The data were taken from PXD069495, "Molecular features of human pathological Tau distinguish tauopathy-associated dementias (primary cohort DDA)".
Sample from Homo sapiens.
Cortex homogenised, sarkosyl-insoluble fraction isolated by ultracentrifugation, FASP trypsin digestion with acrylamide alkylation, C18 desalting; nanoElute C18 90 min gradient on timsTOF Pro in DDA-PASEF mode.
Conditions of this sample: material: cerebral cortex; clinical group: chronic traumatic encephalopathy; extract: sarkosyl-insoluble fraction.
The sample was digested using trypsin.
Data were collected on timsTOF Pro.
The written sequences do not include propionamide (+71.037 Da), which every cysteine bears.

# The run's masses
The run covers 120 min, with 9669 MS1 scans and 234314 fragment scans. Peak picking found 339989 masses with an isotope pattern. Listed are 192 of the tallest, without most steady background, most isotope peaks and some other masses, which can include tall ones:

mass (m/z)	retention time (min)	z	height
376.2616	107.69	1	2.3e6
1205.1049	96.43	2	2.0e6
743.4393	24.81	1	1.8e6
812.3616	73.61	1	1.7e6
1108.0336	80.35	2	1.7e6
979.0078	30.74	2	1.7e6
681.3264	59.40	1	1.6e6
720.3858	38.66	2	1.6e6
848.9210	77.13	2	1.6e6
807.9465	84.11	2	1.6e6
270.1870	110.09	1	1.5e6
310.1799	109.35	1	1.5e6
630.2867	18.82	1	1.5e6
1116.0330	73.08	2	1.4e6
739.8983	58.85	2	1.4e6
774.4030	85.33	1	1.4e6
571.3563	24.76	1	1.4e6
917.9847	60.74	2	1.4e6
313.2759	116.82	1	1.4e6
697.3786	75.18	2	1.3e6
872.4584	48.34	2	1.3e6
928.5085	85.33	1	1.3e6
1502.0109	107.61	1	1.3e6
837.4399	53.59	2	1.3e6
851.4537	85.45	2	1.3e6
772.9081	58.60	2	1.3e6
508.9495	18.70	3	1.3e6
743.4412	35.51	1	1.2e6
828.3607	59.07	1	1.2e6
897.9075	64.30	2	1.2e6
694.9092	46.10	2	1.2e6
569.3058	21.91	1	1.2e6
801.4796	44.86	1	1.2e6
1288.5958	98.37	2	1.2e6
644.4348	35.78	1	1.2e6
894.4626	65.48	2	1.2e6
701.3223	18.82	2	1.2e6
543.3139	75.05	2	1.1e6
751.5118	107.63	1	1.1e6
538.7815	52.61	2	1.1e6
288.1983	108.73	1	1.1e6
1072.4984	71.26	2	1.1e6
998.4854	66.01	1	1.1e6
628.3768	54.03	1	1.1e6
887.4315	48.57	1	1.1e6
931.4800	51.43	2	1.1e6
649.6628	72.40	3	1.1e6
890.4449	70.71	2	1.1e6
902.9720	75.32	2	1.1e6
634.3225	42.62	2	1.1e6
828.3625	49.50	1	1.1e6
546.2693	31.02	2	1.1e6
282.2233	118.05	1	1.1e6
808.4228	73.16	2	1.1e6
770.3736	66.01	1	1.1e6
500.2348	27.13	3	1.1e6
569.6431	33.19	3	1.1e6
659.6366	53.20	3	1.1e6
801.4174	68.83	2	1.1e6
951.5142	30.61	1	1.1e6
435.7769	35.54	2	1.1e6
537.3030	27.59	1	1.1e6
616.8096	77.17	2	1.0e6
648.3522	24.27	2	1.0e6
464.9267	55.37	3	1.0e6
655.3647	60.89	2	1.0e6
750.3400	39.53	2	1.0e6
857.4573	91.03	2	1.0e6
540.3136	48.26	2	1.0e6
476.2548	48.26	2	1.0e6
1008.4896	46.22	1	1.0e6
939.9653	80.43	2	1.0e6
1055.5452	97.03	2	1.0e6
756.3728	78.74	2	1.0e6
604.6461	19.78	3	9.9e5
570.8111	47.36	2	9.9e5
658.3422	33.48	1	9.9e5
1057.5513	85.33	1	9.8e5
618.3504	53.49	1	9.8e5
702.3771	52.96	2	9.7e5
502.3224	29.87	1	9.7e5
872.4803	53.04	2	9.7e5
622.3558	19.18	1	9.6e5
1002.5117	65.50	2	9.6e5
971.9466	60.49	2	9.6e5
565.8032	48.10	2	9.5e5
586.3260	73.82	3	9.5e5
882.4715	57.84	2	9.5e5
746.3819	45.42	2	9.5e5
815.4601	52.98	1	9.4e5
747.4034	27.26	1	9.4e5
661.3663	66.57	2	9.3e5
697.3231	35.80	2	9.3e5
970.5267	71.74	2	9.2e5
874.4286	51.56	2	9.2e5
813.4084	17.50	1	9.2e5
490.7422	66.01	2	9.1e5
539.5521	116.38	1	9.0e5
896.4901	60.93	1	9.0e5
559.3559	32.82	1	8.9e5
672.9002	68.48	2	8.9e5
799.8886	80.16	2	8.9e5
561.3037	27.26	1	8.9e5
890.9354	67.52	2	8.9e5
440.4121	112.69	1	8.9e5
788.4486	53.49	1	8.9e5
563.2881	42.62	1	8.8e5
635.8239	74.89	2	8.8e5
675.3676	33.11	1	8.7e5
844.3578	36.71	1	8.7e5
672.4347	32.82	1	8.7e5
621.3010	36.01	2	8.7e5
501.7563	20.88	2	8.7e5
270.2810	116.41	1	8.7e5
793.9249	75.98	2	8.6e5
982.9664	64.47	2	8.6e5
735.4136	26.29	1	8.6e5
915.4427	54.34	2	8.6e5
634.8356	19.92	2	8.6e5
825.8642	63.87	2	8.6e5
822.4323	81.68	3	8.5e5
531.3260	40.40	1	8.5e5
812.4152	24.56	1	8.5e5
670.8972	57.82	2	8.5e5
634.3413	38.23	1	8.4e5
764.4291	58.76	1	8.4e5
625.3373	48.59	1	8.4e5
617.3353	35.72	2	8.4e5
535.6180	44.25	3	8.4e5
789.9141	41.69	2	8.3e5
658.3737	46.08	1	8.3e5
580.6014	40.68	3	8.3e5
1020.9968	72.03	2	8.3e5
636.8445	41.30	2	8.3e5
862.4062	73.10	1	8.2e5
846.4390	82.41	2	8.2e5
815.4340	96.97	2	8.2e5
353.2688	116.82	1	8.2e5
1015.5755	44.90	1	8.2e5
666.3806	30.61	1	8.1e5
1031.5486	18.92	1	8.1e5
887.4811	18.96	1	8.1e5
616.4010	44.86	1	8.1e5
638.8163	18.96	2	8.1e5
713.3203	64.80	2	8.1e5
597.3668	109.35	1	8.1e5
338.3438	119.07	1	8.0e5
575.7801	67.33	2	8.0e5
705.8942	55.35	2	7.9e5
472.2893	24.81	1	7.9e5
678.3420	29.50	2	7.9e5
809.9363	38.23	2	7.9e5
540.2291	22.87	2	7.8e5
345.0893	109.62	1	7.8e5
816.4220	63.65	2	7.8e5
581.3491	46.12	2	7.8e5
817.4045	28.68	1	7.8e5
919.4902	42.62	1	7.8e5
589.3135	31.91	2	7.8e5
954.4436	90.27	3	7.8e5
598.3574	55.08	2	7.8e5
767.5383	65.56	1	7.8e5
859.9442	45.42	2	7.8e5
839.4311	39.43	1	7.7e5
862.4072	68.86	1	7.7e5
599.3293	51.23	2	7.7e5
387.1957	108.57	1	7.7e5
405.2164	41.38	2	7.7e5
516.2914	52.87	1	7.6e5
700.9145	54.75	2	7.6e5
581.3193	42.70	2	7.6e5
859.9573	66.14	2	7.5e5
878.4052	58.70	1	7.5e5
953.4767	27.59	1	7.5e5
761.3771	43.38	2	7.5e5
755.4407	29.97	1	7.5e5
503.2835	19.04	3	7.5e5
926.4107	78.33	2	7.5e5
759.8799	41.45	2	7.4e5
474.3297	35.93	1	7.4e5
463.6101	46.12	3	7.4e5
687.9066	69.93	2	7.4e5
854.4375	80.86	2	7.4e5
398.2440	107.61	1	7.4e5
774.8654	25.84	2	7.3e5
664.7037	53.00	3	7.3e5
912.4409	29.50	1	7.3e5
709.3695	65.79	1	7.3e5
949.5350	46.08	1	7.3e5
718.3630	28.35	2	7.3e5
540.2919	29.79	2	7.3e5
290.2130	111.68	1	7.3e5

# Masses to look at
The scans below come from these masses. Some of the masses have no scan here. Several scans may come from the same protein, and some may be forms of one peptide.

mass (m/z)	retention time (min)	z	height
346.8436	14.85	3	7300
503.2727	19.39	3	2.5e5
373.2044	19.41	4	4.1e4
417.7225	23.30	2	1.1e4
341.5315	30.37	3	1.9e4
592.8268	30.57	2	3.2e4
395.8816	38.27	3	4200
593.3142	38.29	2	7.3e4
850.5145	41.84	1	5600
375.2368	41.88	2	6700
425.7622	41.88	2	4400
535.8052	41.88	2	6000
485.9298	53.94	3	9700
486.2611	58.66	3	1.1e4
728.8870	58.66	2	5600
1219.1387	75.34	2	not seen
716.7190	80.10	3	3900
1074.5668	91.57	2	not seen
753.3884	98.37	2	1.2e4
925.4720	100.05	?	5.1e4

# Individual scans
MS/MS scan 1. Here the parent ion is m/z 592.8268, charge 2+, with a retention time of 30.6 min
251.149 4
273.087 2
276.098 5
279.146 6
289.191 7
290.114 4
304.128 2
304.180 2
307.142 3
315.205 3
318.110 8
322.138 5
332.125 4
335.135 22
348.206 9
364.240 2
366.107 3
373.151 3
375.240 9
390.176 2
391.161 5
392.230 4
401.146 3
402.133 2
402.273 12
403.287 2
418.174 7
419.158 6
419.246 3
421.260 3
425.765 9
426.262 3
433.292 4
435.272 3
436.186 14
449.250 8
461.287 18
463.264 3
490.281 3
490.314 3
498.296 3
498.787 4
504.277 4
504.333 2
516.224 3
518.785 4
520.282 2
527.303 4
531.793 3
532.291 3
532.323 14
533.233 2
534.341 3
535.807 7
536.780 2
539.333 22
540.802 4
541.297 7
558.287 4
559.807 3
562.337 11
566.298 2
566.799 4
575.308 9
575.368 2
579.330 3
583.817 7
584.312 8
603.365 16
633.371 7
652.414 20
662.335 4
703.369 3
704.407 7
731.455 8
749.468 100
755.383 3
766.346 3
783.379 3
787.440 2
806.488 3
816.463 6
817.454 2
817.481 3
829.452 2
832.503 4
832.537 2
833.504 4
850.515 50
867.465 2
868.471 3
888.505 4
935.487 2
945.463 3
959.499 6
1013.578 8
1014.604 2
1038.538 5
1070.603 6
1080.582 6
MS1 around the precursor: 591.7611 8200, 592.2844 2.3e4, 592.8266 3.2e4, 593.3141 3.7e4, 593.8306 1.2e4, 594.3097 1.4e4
Labelled peaks: y3 +AAK 289.191, y4 +I 402.273, y5 +H 539.333, y6 +L 652.414, y7 +P 749.468, y7++ 375.240, y8 +T 850.515, y8++ 425.765, y9 +Y 1013.578, y10 +G 1070.603, y10++ 535.807, b3 +NGY 335.135, b4 +T 436.186, b5 +P 533.233, b7 +LH 783.379, b10 +IAA 1038.538, y8-H2O 832.503, y9-H2O++ 498.296, y9-NH3++ 498.787, b3-NH3 318.110, b4-H2O 418.174, b4-NH3 419.158, b7-NH3 766.346, a3 307.142, a7 755.383, precursor-H2O++ 583.817, precursor-NH3++ 584.312, int LH 251.149, int GYT-H2O 304.128, int GYT 322.138, int PLH 348.206, int LHIA 435.272, int TPLH 449.250, int PLHI 461.287, int PLHIA 532.323, int PLHIAA 603.365
Match: NGYTPLHIAAK
Posterior probability: 0.99
Other contenders: none in contention
Protein: Ankyrin-2 (ANK2, Q01484) (or a close relative)

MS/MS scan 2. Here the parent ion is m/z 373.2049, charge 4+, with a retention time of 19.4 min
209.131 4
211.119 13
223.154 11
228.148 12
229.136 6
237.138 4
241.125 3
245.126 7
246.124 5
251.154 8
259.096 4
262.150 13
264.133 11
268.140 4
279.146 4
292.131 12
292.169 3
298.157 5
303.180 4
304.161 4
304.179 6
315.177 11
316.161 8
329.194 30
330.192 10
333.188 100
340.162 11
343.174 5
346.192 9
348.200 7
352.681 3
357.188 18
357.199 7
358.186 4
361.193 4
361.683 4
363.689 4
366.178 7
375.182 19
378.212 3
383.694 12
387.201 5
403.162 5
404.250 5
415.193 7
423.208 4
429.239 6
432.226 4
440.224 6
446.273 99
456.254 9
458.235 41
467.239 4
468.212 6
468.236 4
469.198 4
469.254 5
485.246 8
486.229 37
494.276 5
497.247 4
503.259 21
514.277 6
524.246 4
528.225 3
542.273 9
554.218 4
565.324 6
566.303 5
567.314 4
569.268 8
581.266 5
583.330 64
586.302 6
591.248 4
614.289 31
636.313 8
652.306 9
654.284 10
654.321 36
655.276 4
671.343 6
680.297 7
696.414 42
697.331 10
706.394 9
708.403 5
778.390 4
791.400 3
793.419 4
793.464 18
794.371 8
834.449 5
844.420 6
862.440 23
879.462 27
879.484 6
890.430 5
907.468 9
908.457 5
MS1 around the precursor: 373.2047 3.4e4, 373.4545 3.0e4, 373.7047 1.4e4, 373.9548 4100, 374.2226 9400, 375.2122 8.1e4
Labelled peaks: y2 +SR 262.150, y3 +A 333.188, y4 +I 446.273, y5 +H 583.330, y5++ 292.169, y6 +L 696.414, y7 +P 793.464, b2 +AR 228.148, b3 +E 357.188, b4 +E 486.229, b5 +Q 614.289, b6 +T[Dehydrated] 697.331, b7 +P 794.371, b8 +L 907.468, y2-NH3 245.126, y3-H2O 315.177, y3-NH3 316.161, y5-H2O 565.324, y5-NH3 566.303, y9-NH3++ 494.276, b2-NH3 211.119, b3-NH3 340.162, b4-NH3 469.198, b6-NH3 680.297, b8-NH3 890.430, a3 329.194, a4 458.235, a8 879.462, int PLH 348.200, int REE 415.193
Match: AREEQT[Dehydrated]PLHIASR
Posterior probability: 0.90
Other contenders: none in contention
Protein: Ankyrin-2 (ANK2, Q01484)

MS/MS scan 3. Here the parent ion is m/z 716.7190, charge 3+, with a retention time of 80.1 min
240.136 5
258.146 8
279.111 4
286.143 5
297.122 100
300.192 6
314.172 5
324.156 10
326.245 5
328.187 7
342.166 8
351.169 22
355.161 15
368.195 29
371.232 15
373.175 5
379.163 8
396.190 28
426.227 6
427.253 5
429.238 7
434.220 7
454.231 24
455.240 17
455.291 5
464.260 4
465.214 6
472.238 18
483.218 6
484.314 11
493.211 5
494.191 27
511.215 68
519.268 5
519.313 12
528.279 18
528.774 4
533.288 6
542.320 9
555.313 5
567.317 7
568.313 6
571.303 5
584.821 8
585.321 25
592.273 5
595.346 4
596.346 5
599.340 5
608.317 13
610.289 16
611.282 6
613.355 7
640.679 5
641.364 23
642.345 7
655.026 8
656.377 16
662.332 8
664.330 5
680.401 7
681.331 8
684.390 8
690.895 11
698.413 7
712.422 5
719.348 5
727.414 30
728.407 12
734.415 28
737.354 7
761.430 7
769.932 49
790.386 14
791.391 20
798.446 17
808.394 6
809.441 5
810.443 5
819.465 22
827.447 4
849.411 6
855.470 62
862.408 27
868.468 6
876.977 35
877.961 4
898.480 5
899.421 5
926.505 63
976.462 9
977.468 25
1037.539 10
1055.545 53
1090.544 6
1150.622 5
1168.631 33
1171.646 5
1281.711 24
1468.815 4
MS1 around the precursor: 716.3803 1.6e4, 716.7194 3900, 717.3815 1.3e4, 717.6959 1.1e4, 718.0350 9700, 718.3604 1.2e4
Labelled peaks: y5 519.313, y6 +H 656.377, y7 +A 727.414, y8 +A 798.446, y9 +G 855.470, y10 +A 926.505, y11 +E 1055.545, y11++ 528.279, y12 +L 1168.631, y12++ 584.821, y13 +L 1281.711, y13++ 641.364, y14++ +V 690.895, y15++ +S 734.415, y16++ +A 769.932, y17++ +V 819.465, y18++ +D 876.977, b3 +[Glu->pyro-Glu]-EGQ 297.122, b4 +V 396.190, b5 +D 511.215, b6 +V 610.289, b7 +A 681.331, y10-NH3++ 455.240, y11-H2O 1037.539, y11-H2O++ 519.268, y12-H2O 1150.622, y16-NH3++ 761.430, y18-NH3++ 868.468, b3-H2O 279.111, b4-NH3 379.163, b5-H2O 493.211, b5-NH3 494.191, b6-H2O 592.273, b9-H2O 849.411, a4 368.195, a5 483.218, int VAS-H2O 240.136, int VAS 258.146, int DVA 286.143, int SVL 300.192, int VDV 314.172, int VLL 326.245, int ASVL 371.232, int DVAS 373.175, int LLEA 427.253
Match: [Glu->pyro-Glu]-EGQVDVASVLLEAGAAHSLATK
Posterior probability: 0.70
Other contenders: none in contention
Protein: Ankyrin-2 (ANK2, Q01484), if the peptide is right

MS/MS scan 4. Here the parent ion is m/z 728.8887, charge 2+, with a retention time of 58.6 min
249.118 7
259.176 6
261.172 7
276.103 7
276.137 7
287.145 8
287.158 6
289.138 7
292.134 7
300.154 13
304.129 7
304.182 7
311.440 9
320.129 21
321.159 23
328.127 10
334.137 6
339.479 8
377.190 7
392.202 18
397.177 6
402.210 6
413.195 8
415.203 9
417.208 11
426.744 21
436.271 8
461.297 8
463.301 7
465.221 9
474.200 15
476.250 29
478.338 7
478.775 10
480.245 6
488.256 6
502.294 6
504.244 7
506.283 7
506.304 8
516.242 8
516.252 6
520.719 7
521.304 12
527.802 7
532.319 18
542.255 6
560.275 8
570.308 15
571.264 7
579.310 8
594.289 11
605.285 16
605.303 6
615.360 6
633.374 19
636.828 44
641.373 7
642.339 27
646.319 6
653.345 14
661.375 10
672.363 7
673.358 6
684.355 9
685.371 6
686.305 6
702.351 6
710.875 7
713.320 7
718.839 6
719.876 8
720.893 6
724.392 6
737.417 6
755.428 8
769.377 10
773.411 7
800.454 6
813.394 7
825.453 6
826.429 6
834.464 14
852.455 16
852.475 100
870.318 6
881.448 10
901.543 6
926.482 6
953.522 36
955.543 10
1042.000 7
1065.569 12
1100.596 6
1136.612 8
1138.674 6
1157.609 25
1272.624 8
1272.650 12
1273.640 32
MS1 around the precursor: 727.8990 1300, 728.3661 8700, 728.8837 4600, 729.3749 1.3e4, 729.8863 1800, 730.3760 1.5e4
Labelled peaks: y2 +CK 321.159, y3 +A 392.202, y5 +HI 642.339, y6 +L 755.428, y7 +P 852.475, y7++ 426.744, y8 +T 953.522, y9 +F 1100.596, y10 +G 1157.609, y10++ 579.310, y11 +N[Deamidated] 1272.650, y11++ 636.828, b3 +ALN[Deamidated] 300.154, b5 +GF 504.244, b6 +T 605.285, b7 +P 702.351, b10 +LHI 1065.569, b11 +A 1136.612, y2-NH3 304.129, y4-NH3 488.256, y10-H2O++ 570.308, y12-H2O++ 684.355, a5 476.250, precursor-H2O++ 719.876
Match: ALN[Deamidated]GFTPLHIACK
Posterior probability: 0.99
Other contenders: none in contention
Protein: Ankyrin-2 (ANK2, Q01484) (or a close relative)

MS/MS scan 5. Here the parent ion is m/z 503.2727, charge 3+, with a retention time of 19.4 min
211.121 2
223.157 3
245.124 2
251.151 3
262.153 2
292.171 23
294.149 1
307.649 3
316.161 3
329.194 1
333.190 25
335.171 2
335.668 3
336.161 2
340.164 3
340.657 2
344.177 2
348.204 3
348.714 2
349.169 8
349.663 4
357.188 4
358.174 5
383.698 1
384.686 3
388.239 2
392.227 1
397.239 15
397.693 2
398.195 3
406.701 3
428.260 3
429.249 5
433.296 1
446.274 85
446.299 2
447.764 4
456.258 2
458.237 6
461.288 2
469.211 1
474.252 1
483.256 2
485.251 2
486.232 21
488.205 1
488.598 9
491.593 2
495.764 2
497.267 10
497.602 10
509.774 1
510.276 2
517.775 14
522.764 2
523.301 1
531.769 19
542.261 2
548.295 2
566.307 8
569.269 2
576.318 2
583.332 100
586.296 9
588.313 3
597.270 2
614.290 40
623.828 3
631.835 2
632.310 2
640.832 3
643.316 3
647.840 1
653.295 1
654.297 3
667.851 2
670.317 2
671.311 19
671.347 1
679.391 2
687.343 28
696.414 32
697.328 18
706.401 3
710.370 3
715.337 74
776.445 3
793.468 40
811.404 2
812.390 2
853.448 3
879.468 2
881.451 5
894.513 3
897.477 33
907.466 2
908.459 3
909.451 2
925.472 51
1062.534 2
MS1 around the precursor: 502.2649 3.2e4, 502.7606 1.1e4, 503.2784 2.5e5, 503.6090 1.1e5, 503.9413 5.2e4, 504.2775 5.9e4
Against scan 2, this peptide measures about 18.01 Da heavier. Recurring here: scan 2's b5, y2, y3, y4, y5, y5++, y6 and y7. Moved by the same mass: scan 2's b6 to 715.337, b7 to 812.390, b8 to 925.472.
Labelled peaks: y2 +SR 262.153, y3 +A 333.190, y4 +I 446.274, y5 +H 583.332, y5++ 292.171, y6 +L 696.414, y6++ 348.714, y7 +P 793.468, y7++ 397.239, y8 +T 894.513, y8++ 447.764, y10++ +EQ 576.318, y11++ +E 640.832, b3 +ARE 357.188, b4 +E 486.232, b5 +Q 614.290, b5++ 307.649, b6 +T 715.337, b6++ 358.174, b7 +P 812.390, b7++ 406.701, b8 +L 925.472, b9 +H 1062.534, b9++ 531.769, b10++ +I 588.313, b11++ +A 623.828, y2-NH3 245.124, y3-NH3 316.161, y4-H2O 428.260, y4-NH3 429.249, y5-NH3 566.307, y6-NH3 679.391, y7-NH3 776.445, y7-H2O++ 388.239, y11-H2O++ 631.835, y11-NH3++ 632.310, y12-NH3++ 710.370, b2-NH3 211.121, b3-NH3 340.164, b4-NH3 469.211, b5-NH3 597.270, b6-H2O 697.328, b6-H2O++ 349.169, b6-NH3++ 349.663, b7-H2O++ 397.693, b8-H2O 907.466, b8-NH3 908.459, b9-H2O++ 522.764, a3 329.194, a4 458.237, a5 586.296, a6 687.343, a8 897.477, precursor-H2O+++ 497.267, precursor-NH3+++ 497.602, int LH-CO 223.157, int LH 251.151, int PLH 348.204, int PLHI 461.288
Match: AREEQTPLHIASR
Posterior probability: 0.99
Other contenders: none in contention
Protein: Ankyrin-2 (ANK2, Q01484)

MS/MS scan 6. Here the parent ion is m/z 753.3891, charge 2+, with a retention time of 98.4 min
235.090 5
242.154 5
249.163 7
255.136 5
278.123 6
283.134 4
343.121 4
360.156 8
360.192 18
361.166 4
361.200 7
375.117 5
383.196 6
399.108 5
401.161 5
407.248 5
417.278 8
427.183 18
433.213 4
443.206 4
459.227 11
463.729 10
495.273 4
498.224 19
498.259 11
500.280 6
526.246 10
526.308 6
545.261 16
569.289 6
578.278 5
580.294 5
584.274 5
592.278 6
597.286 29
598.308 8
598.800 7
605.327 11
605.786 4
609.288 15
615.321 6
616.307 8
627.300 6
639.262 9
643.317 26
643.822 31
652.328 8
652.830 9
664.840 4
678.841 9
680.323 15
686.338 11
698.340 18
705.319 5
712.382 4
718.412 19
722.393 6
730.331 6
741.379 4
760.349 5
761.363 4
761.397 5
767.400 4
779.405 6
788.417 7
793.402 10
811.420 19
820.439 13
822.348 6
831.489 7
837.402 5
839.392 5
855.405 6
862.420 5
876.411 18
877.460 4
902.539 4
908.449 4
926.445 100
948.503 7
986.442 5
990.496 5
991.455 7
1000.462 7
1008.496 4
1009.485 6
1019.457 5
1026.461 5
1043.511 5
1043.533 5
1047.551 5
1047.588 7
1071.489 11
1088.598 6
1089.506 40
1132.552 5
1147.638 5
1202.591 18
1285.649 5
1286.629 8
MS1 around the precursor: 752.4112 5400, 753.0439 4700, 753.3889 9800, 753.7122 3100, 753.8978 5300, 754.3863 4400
Labelled peaks: y4 417.278, b4 383.196, b5 +D 498.224, b6 +V 597.286, b7 +T 698.340, b8 +L 811.420, b9 +D 926.445, b10 +Y 1089.506, b11 +L 1202.591, b7-H2O 680.323, b8-H2O 793.402, b9-H2O 908.449, b10-H2O 1071.489, b12-H2O 1285.649, a6 569.289, int PVDD 427.183, int PVDDVT 627.300
Match: APVDDVTLDYLTAL
Posterior probability: 0.95
Other contenders: none in contention
Protein: Ankyrin-2 (ANK2, Q01484)

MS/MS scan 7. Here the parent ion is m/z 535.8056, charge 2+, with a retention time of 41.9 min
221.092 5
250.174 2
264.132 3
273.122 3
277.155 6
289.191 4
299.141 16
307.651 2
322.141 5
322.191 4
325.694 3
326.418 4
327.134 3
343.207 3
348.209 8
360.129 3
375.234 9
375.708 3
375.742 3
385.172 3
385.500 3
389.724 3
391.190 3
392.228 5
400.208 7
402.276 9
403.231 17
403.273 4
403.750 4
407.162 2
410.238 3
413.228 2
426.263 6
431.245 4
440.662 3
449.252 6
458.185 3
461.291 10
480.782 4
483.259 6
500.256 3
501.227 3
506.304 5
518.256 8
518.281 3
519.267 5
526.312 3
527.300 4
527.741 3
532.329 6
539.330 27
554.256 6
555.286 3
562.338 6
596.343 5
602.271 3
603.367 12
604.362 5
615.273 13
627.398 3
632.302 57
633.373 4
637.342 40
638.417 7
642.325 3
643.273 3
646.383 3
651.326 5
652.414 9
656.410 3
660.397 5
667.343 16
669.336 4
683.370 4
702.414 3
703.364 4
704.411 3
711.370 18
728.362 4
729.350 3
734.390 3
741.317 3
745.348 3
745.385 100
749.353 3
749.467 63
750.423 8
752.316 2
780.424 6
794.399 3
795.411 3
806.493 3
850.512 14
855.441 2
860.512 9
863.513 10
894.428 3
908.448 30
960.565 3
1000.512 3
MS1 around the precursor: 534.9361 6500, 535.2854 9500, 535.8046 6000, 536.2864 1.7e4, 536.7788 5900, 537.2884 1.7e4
Against scan 1, the neutral mass is about 114.04 Da lighter. The peaks in common include scan 1's y3, y4, y5, y6, y7, y7++ and y8. Moved by the same mass: that scan's b3 to 221.092 (b2 here), b4 to 322.141 (b3 here), b7 to 669.336 (b6 here).
Labelled peaks: y3 +AAK 289.191, y4 +I 402.276, y5 +H 539.330, y6 +L 652.414, y7 +P 749.467, y7++ 375.234, y8 +T 850.512, b2 +GY 221.092, b3 +T 322.141, b6 +PLH 669.336, b6-H2O 651.326
Match: GYTPLHIAAK
Posterior probability: 0.99
Other contenders: none in contention
Protein: Ankyrin-2 (ANK2, Q01484) (or a close relative)

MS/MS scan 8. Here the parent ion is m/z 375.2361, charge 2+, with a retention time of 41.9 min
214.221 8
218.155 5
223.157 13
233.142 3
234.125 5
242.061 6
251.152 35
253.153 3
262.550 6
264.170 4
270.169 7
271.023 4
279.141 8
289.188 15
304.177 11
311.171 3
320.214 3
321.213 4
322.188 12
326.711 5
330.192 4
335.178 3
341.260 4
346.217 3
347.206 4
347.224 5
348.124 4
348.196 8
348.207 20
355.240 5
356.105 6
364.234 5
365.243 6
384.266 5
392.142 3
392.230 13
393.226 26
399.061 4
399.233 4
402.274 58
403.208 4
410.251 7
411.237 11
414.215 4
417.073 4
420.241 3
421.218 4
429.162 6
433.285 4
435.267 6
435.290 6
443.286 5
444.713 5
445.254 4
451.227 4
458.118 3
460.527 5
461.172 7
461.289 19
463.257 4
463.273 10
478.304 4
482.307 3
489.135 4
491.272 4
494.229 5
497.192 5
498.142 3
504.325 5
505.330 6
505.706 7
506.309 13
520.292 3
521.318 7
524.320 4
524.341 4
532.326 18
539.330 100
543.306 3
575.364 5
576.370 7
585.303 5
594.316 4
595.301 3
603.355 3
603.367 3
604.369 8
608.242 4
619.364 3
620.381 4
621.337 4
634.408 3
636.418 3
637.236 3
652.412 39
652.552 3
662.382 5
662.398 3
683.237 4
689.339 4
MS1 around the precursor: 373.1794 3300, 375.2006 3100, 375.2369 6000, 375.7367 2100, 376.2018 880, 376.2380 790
Labelled peaks: y3 +AAK 289.188, y4 +I 402.274, y5 +H 539.330, y5++ 270.169, y6 +L 652.412, y6++ 326.711, b3 +PLH 348.207, b4 +I 461.289, b5 +A 532.326, b6 +A 603.367, b3-H2O 330.192, a3 320.214, a6 575.364, int HIA 322.188, int LHI 364.234, int HIAA 393.226
Match: PLHIAAK
Posterior probability: 0.50
Other contenders: PLHLAAK (prob. 0.50)
Protein: Ankyrin-2 (ANK2, Q01484) (or a close relative)

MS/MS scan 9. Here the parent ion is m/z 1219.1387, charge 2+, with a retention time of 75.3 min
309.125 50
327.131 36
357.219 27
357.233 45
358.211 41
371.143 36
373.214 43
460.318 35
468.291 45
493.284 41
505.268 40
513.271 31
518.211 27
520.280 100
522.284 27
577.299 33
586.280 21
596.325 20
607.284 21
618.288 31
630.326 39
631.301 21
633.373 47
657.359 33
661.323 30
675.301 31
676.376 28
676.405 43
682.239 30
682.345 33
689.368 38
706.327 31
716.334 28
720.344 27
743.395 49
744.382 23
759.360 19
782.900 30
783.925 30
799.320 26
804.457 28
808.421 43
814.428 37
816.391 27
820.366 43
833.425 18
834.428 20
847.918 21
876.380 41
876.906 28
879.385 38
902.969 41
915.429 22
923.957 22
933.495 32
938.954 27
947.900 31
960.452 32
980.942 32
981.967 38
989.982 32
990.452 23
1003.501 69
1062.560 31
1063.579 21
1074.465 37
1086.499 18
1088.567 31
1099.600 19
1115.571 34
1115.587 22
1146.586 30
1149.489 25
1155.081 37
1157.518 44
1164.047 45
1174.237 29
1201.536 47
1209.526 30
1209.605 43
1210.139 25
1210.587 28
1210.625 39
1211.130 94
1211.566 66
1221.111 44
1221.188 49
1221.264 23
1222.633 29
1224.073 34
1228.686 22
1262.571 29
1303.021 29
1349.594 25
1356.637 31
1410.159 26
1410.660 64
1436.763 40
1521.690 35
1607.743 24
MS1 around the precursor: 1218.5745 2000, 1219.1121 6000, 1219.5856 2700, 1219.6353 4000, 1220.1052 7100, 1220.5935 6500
Labelled peaks: y4 460.318, y7 +ETN 804.457, y11 1209.605, y21++ 1155.081, b6 743.395, b7 +A 814.428, b10 +STL 1115.587, b11 +L 1228.686, y21-NH3++ 1146.586, b13-H2O++ 744.382, b15-H2O++ 808.421, b17-NH3++ 923.957, precursor-H2O++ 1210.139, precursor-NH3++ 1210.625, precursor-NH3++ isotope 1211.130
Match: KNQMQIASTLLNYGAETNIVTK
Posterior probability: 0.90
Other contenders: none in contention
Protein: Ankyrin-2 (ANK2, Q01484)

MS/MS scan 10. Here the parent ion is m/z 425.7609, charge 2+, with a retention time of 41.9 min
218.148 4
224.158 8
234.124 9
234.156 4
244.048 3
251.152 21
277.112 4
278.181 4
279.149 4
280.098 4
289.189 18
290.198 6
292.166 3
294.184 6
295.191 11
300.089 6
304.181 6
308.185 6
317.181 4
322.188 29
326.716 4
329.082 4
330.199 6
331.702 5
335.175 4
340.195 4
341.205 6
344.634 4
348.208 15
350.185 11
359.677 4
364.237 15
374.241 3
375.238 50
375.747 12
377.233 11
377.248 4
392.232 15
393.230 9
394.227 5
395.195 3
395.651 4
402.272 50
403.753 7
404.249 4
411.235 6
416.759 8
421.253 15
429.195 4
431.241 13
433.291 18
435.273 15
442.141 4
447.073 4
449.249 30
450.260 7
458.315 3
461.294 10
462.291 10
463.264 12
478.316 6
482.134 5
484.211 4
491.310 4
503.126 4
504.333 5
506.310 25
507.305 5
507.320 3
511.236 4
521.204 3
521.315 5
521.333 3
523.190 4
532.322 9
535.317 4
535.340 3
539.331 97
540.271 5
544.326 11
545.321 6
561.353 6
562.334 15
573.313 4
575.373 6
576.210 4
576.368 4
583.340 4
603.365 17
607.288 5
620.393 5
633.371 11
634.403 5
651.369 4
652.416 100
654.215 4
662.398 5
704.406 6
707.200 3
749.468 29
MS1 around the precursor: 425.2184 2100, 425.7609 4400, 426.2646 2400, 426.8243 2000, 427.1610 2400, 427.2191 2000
Compared with scan 7, this peptide measures about 220.09 Da lighter. The two peak together, so the shorter may have broken off the longer in the ion source. The peaks in common include scan 7's y3, y4, y5, y6, y7 and y7++. Moved by the same mass: that scan's b6 to 449.249 (b4 here).
Labelled peaks: y2 +AK 218.148, y3 +A 289.189, y4 +I 402.272, y5 +H 539.331, y6 +L 652.416, y6++ 326.716, y7 +P 749.468, y7++ 375.238, b4 449.249, b5 +I 562.334, b6 +A 633.371, b7 +A 704.406, b3-H2O 294.184, b4-H2O 431.241, b5-H2O 544.326, b6-H2O++ 308.185, a4 421.253, precursor-H2O++ 416.759, int LH 251.152, int HIA 322.188, int LHI 364.237, int LHIA 435.273, int PLHIA 532.322, int PLHIAA 603.365
Match: TPLHIAAK
Posterior probability: 0.90
Other contenders: TPLHLAAK (prob. 0.10)
Protein: Ankyrin-2 (ANK2, Q01484) (or a close relative)

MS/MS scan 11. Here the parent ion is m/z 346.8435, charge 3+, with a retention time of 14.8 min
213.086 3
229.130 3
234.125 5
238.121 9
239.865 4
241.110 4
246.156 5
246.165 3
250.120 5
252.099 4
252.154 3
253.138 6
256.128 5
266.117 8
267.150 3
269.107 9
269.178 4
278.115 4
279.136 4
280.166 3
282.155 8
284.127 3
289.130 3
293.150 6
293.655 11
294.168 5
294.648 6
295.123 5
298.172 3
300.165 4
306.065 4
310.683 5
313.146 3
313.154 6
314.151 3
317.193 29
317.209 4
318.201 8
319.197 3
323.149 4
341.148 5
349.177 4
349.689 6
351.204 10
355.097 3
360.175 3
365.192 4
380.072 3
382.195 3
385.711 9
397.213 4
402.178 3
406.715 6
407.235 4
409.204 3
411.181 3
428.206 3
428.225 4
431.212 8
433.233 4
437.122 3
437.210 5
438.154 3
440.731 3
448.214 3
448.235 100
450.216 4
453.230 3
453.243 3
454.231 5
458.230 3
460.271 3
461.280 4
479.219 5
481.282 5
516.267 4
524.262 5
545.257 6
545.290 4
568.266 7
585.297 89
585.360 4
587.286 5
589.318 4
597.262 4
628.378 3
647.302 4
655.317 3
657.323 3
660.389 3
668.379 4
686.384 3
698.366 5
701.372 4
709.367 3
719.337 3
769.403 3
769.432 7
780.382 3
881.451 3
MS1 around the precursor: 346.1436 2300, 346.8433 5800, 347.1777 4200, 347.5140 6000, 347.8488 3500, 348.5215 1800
Labelled peaks: y2 +AR 246.156, y3 +A 317.193, y4 +M 448.235, y5 +H 585.297, y5++ 293.150, y6 +L 698.366, y6++ 349.689, y7 +A 769.403, b4 341.148, b5 +L 454.231, y2-NH3 229.130, y3-NH3 300.165, y4-NH3 431.212, y5-NH3 568.266, b3-H2O 252.099, a4 313.154, int ET[Dehydrated] 213.086, int HM-CO 241.110, int HM 269.107, int ET[Dehydrated]A 284.127, int HMAA 411.181, int ALHM 453.230
Match: GET[Dehydrated]ALHMAAR
Posterior probability: 0.60
Other contenders: GE[Dehydrated]TALHMAAR (prob. 0.30)
Protein: Ankyrin-2 (ANK2, Q01484) (or a close relative)

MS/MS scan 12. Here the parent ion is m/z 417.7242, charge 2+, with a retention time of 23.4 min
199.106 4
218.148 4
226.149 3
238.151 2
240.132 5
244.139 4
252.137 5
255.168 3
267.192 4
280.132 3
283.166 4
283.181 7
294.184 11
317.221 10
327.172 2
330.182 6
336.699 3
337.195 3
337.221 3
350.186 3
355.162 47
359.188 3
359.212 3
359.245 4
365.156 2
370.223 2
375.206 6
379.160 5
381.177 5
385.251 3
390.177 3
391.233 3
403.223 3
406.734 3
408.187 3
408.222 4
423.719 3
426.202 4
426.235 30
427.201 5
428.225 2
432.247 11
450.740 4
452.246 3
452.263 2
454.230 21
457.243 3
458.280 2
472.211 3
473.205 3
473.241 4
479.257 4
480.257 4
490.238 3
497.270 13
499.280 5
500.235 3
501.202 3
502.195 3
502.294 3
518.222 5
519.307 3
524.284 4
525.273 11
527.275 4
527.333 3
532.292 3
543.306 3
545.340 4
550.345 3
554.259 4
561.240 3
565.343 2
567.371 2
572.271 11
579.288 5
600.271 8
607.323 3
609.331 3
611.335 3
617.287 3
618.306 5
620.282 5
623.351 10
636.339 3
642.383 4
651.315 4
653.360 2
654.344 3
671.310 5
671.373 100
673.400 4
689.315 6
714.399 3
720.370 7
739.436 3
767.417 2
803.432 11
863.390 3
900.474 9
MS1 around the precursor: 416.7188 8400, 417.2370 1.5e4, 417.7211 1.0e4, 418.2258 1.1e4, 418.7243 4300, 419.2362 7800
Labelled peaks: y2 +AK 218.148, y3 +V 317.221, y4 +D 432.247, y5 +L 545.340, y7 +GS[Dehydrated] 671.373, b5 518.222, b6 +V 617.287, y7-H2O 653.360, y7-NH3 654.344, int GS[Dehydrated]L 240.132, int GS[Dehydrated]LD 355.162
Match: YGS[Dehydrated]LDVAK
Posterior probability: 0.85
Other contenders: none in contention
Protein: Ankyrin-2 (ANK2, Q01484)

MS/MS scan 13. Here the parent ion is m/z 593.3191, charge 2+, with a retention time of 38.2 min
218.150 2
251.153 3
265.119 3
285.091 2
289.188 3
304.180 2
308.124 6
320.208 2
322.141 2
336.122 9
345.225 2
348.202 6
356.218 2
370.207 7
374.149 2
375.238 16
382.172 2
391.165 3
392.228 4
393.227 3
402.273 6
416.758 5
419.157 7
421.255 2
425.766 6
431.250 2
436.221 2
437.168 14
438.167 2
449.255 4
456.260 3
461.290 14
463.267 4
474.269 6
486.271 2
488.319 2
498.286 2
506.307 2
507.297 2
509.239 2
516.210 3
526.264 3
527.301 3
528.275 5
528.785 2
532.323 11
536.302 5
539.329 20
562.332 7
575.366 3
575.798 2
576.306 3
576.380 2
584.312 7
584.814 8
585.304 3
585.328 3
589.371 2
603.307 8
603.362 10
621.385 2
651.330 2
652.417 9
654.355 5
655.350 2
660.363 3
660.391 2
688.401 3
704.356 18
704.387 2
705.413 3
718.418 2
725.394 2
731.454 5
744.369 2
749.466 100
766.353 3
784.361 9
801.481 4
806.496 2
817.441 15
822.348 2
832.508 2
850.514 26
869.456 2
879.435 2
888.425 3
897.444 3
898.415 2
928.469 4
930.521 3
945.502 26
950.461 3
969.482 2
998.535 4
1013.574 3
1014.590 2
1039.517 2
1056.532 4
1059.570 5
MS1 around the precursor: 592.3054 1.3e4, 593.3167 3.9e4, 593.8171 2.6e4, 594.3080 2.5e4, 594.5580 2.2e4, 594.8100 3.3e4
Relative to scan 1, the neutral mass is about 0.98 Da heavier. The peaks in common include that scan's y4, y5, y6, y7, y7++, y8, y8++ and y9. Shifted by that mass: that scan's b3 to 336.122, b4 to 437.168, b7 to 784.361, b10 to 1039.517.
Labelled peaks: y2 +AK 218.150, y3 +A 289.188, y4 +I 402.273, y5 +H 539.329, y6 +L 652.417, y7 +P 749.466, y7++ 375.238, y8 +T 850.514, y8++ 425.766, y9 +Y 1013.574, y9++ 507.297, b3 +N[Deamidated]GY 336.122, b4 +T 437.168, b7 +PLH 784.361, b8 +I 897.444, b10 +AA 1039.517, y8-H2O 832.508, y8-H2O++ 416.758, y9-H2O++ 498.286, b4-H2O 419.157, b5-H2O 516.210, b7-H2O 766.353, b8-H2O 879.435, b9-H2O 950.461, a3 308.124, a8 869.456, precursor-H2O++ 584.312, precursor-NH3++ 584.814, int LH 251.153, int YT 265.119, int GYT 322.141, int PLH 348.202, int HIAA 393.227, int PLHI 461.290, int PLHIA 532.323, int PLHIAA 603.362
Match: N[Deamidated]GYTPLHIAAK
Posterior probability: 0.98
Other contenders: none in contention
Protein: Ankyrin-2 (ANK2, Q01484) (or a close relative)

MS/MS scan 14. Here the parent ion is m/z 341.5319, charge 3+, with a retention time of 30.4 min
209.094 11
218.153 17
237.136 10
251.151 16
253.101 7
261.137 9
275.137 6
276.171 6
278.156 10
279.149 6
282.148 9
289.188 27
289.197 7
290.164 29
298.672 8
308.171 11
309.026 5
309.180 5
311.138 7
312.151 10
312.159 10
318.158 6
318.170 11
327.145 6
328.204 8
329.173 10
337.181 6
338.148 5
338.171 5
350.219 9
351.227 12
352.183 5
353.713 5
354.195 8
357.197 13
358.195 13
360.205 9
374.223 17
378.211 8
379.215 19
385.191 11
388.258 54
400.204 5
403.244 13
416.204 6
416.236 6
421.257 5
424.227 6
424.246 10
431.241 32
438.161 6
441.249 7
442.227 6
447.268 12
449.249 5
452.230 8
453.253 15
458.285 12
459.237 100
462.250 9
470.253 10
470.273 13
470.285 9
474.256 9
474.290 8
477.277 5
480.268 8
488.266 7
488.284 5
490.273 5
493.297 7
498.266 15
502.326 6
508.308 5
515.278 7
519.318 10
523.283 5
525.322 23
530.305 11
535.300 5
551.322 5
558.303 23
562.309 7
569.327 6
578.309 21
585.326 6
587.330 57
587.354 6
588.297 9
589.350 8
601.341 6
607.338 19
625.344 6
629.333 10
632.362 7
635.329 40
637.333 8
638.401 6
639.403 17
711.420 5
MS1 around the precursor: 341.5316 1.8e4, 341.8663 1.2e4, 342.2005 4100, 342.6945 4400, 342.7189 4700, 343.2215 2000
Labelled peaks: y2 +AK 218.153, y3 +A 289.188, y4 +V 388.258, y5 +H 525.322, y6 +L 638.401, b4 385.191, b5 +L 498.266, b6 +H 635.329, b6++ 318.170, b5-H2O 480.268, a6 607.338
Match: GFT[Dehydrated]PLHVAAK
Posterior probability: 0.85
Other contenders: none in contention
Protein: Ankyrin-2 (ANK2, Q01484) (or a close relative)

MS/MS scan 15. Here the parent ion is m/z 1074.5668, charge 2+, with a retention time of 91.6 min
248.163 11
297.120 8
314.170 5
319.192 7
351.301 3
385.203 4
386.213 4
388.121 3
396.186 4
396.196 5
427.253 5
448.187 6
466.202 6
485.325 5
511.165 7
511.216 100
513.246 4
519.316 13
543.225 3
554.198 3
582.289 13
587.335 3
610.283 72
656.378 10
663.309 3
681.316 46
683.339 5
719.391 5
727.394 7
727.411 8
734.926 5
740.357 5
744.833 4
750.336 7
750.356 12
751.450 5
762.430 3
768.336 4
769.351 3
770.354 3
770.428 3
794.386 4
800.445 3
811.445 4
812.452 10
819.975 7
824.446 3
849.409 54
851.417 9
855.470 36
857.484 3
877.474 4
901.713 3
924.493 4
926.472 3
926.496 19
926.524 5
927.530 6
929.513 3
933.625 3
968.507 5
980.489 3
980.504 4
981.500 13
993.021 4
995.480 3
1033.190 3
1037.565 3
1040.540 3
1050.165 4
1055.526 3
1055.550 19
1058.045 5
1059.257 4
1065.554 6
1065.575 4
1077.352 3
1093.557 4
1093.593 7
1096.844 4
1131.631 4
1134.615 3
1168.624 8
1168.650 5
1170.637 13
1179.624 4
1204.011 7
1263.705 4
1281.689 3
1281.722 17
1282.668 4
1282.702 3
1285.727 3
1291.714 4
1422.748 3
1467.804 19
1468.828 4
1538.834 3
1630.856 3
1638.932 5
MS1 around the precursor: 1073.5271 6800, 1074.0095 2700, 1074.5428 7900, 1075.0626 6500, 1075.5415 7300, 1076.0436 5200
Labelled peaks: y2 +TK 248.163, y3 +A 319.192, y5 +SL 519.316, y6 +H 656.378, y7 +A 727.411, y9 +GA 855.470, y10 +A 926.496, y11 +E 1055.550, y12 +L 1168.624, y13 +L 1281.722, y15 +SV 1467.804, y16 +A 1538.834, y19++ +VDV 926.524, b3 +[Glu->pyro-Glu]-EGQ 297.120, b4 +V 396.186, b5 +D 511.216, b6 +V 610.283, b7 +A 681.316, b10 +SVL 980.504, b11 +L 1093.593, y13-H2O 1263.705, b7-H2O 663.309, b8-H2O 750.336, b9-H2O 849.409, b21-NH3++ 993.021, a6 582.289, precursor-H2O++ 1065.554, int VDV 314.170, int LLEA 427.253
Match: [Glu->pyro-Glu]-EGQVDVASVLLEAGAAHSLATK
Posterior probability: 0.75
Other contenders: none in contention
Protein: Ankyrin-2 (ANK2, Q01484), if the peptide is right

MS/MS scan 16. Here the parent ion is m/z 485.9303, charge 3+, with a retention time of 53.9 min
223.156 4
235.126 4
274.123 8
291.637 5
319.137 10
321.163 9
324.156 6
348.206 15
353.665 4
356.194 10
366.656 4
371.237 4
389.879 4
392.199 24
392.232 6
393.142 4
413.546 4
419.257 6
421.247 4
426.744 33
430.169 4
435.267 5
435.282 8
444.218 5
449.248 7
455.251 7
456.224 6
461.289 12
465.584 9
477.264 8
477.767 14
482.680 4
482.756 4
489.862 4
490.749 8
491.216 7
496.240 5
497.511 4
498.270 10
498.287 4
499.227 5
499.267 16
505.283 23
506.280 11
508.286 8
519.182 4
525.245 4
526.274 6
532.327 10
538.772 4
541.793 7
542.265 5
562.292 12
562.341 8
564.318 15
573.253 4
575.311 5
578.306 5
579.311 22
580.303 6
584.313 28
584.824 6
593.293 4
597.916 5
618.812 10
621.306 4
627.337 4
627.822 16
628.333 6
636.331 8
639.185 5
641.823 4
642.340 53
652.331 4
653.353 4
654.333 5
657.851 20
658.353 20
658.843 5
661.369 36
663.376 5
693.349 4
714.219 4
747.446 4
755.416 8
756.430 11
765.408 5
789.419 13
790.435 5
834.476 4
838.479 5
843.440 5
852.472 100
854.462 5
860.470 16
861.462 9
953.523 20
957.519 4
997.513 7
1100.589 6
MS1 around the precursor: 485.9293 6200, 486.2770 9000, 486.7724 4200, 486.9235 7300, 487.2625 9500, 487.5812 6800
Relative to scan 4, the neutral mass is about 0.99 Da lighter. The peaks in common include scan 4's y3, y5, y6, y7, y7++, y8, y9 and y10++. Shifted by that mass, divided by the ion's charge: that scan's y11++ to 636.331.
Labelled peaks: y2 +CK 321.163, y3 +A 392.199, y4 +I 505.283, y5 +H 642.340, y6 +L 755.416, y7 +P 852.472, y7++ 426.744, y8 +T 953.523, y8++ 477.264, y9 +F 1100.589, y10++ +G 579.311, y11++ +N 636.331, b4 356.194, y9-H2O++ 541.793, y11-H2O++ 627.337, y11-NH3++ 627.822, int PLH 348.206, int TPLH 449.248, int PLHI 461.289, int PLHIA 532.327
Match: ALNGFTPLHIACK
Posterior probability: 0.99
Other contenders: none in contention
Protein: Ankyrin-2 (ANK2, Q01484) (or a close relative)

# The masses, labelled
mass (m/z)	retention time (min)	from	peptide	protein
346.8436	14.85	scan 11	GET[Dehydrated]ALHMAAR (site uncertain)	ANK2 (or a close relative)
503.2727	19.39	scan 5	AREEQTPLHIASR	ANK2
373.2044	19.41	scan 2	AREEQT[Dehydrated]PLHIASR	ANK2
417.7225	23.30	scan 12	YGS[Dehydrated]LDVAK	ANK2
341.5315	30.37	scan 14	GFT[Dehydrated]PLHVAAK	ANK2 (or a close relative)
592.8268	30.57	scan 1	NGYTPLHIAAK	ANK2 (or a close relative)
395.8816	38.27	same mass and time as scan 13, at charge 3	N[Deamidated]GYTPLHIAAK	ANK2 (or a close relative)
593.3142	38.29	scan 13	N[Deamidated]GYTPLHIAAK	ANK2 (or a close relative)
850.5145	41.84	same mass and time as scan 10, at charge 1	TPLHIAAK	ANK2 (or a close relative)
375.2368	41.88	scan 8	PLHIAAK (I or L uncertain)	ANK2 (or a close relative)
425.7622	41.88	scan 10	TPLHIAAK	ANK2 (or a close relative)
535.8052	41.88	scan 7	GYTPLHIAAK	ANK2 (or a close relative)
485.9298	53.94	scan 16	ALNGFTPLHIACK	ANK2 (or a close relative)
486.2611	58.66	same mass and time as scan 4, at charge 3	ALN[Deamidated]GFTPLHIACK	ANK2 (or a close relative)
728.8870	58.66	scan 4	ALN[Deamidated]GFTPLHIACK	ANK2 (or a close relative)
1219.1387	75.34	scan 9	KNQMQIASTLLNYGAETNIVTK	ANK2
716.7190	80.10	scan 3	[Glu->pyro-Glu]-EGQVDVASVLLEAGAAHSLATK (uncertain)	ANK2, if the peptide is right
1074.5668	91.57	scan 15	[Glu->pyro-Glu]-EGQVDVASVLLEAGAAHSLATK (uncertain)	ANK2, if the peptide is right
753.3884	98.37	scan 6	APVDDVTLDYLTAL	ANK2
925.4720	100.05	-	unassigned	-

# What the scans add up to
- Scans 1, 2, 4, 5, 6, 7, 8, 9, 10, 11, 12, 13, 14 and 16: 11 peptides of Ankyrin-2 (ANK2, Q01484). These scans cover residues 356-369, 395-407, 464-473, 494-506, 563-580 and 628-660 of its 3957 residues. 7 of the peptides could also come from a close relative. Scans 3 and 15 may belong here too.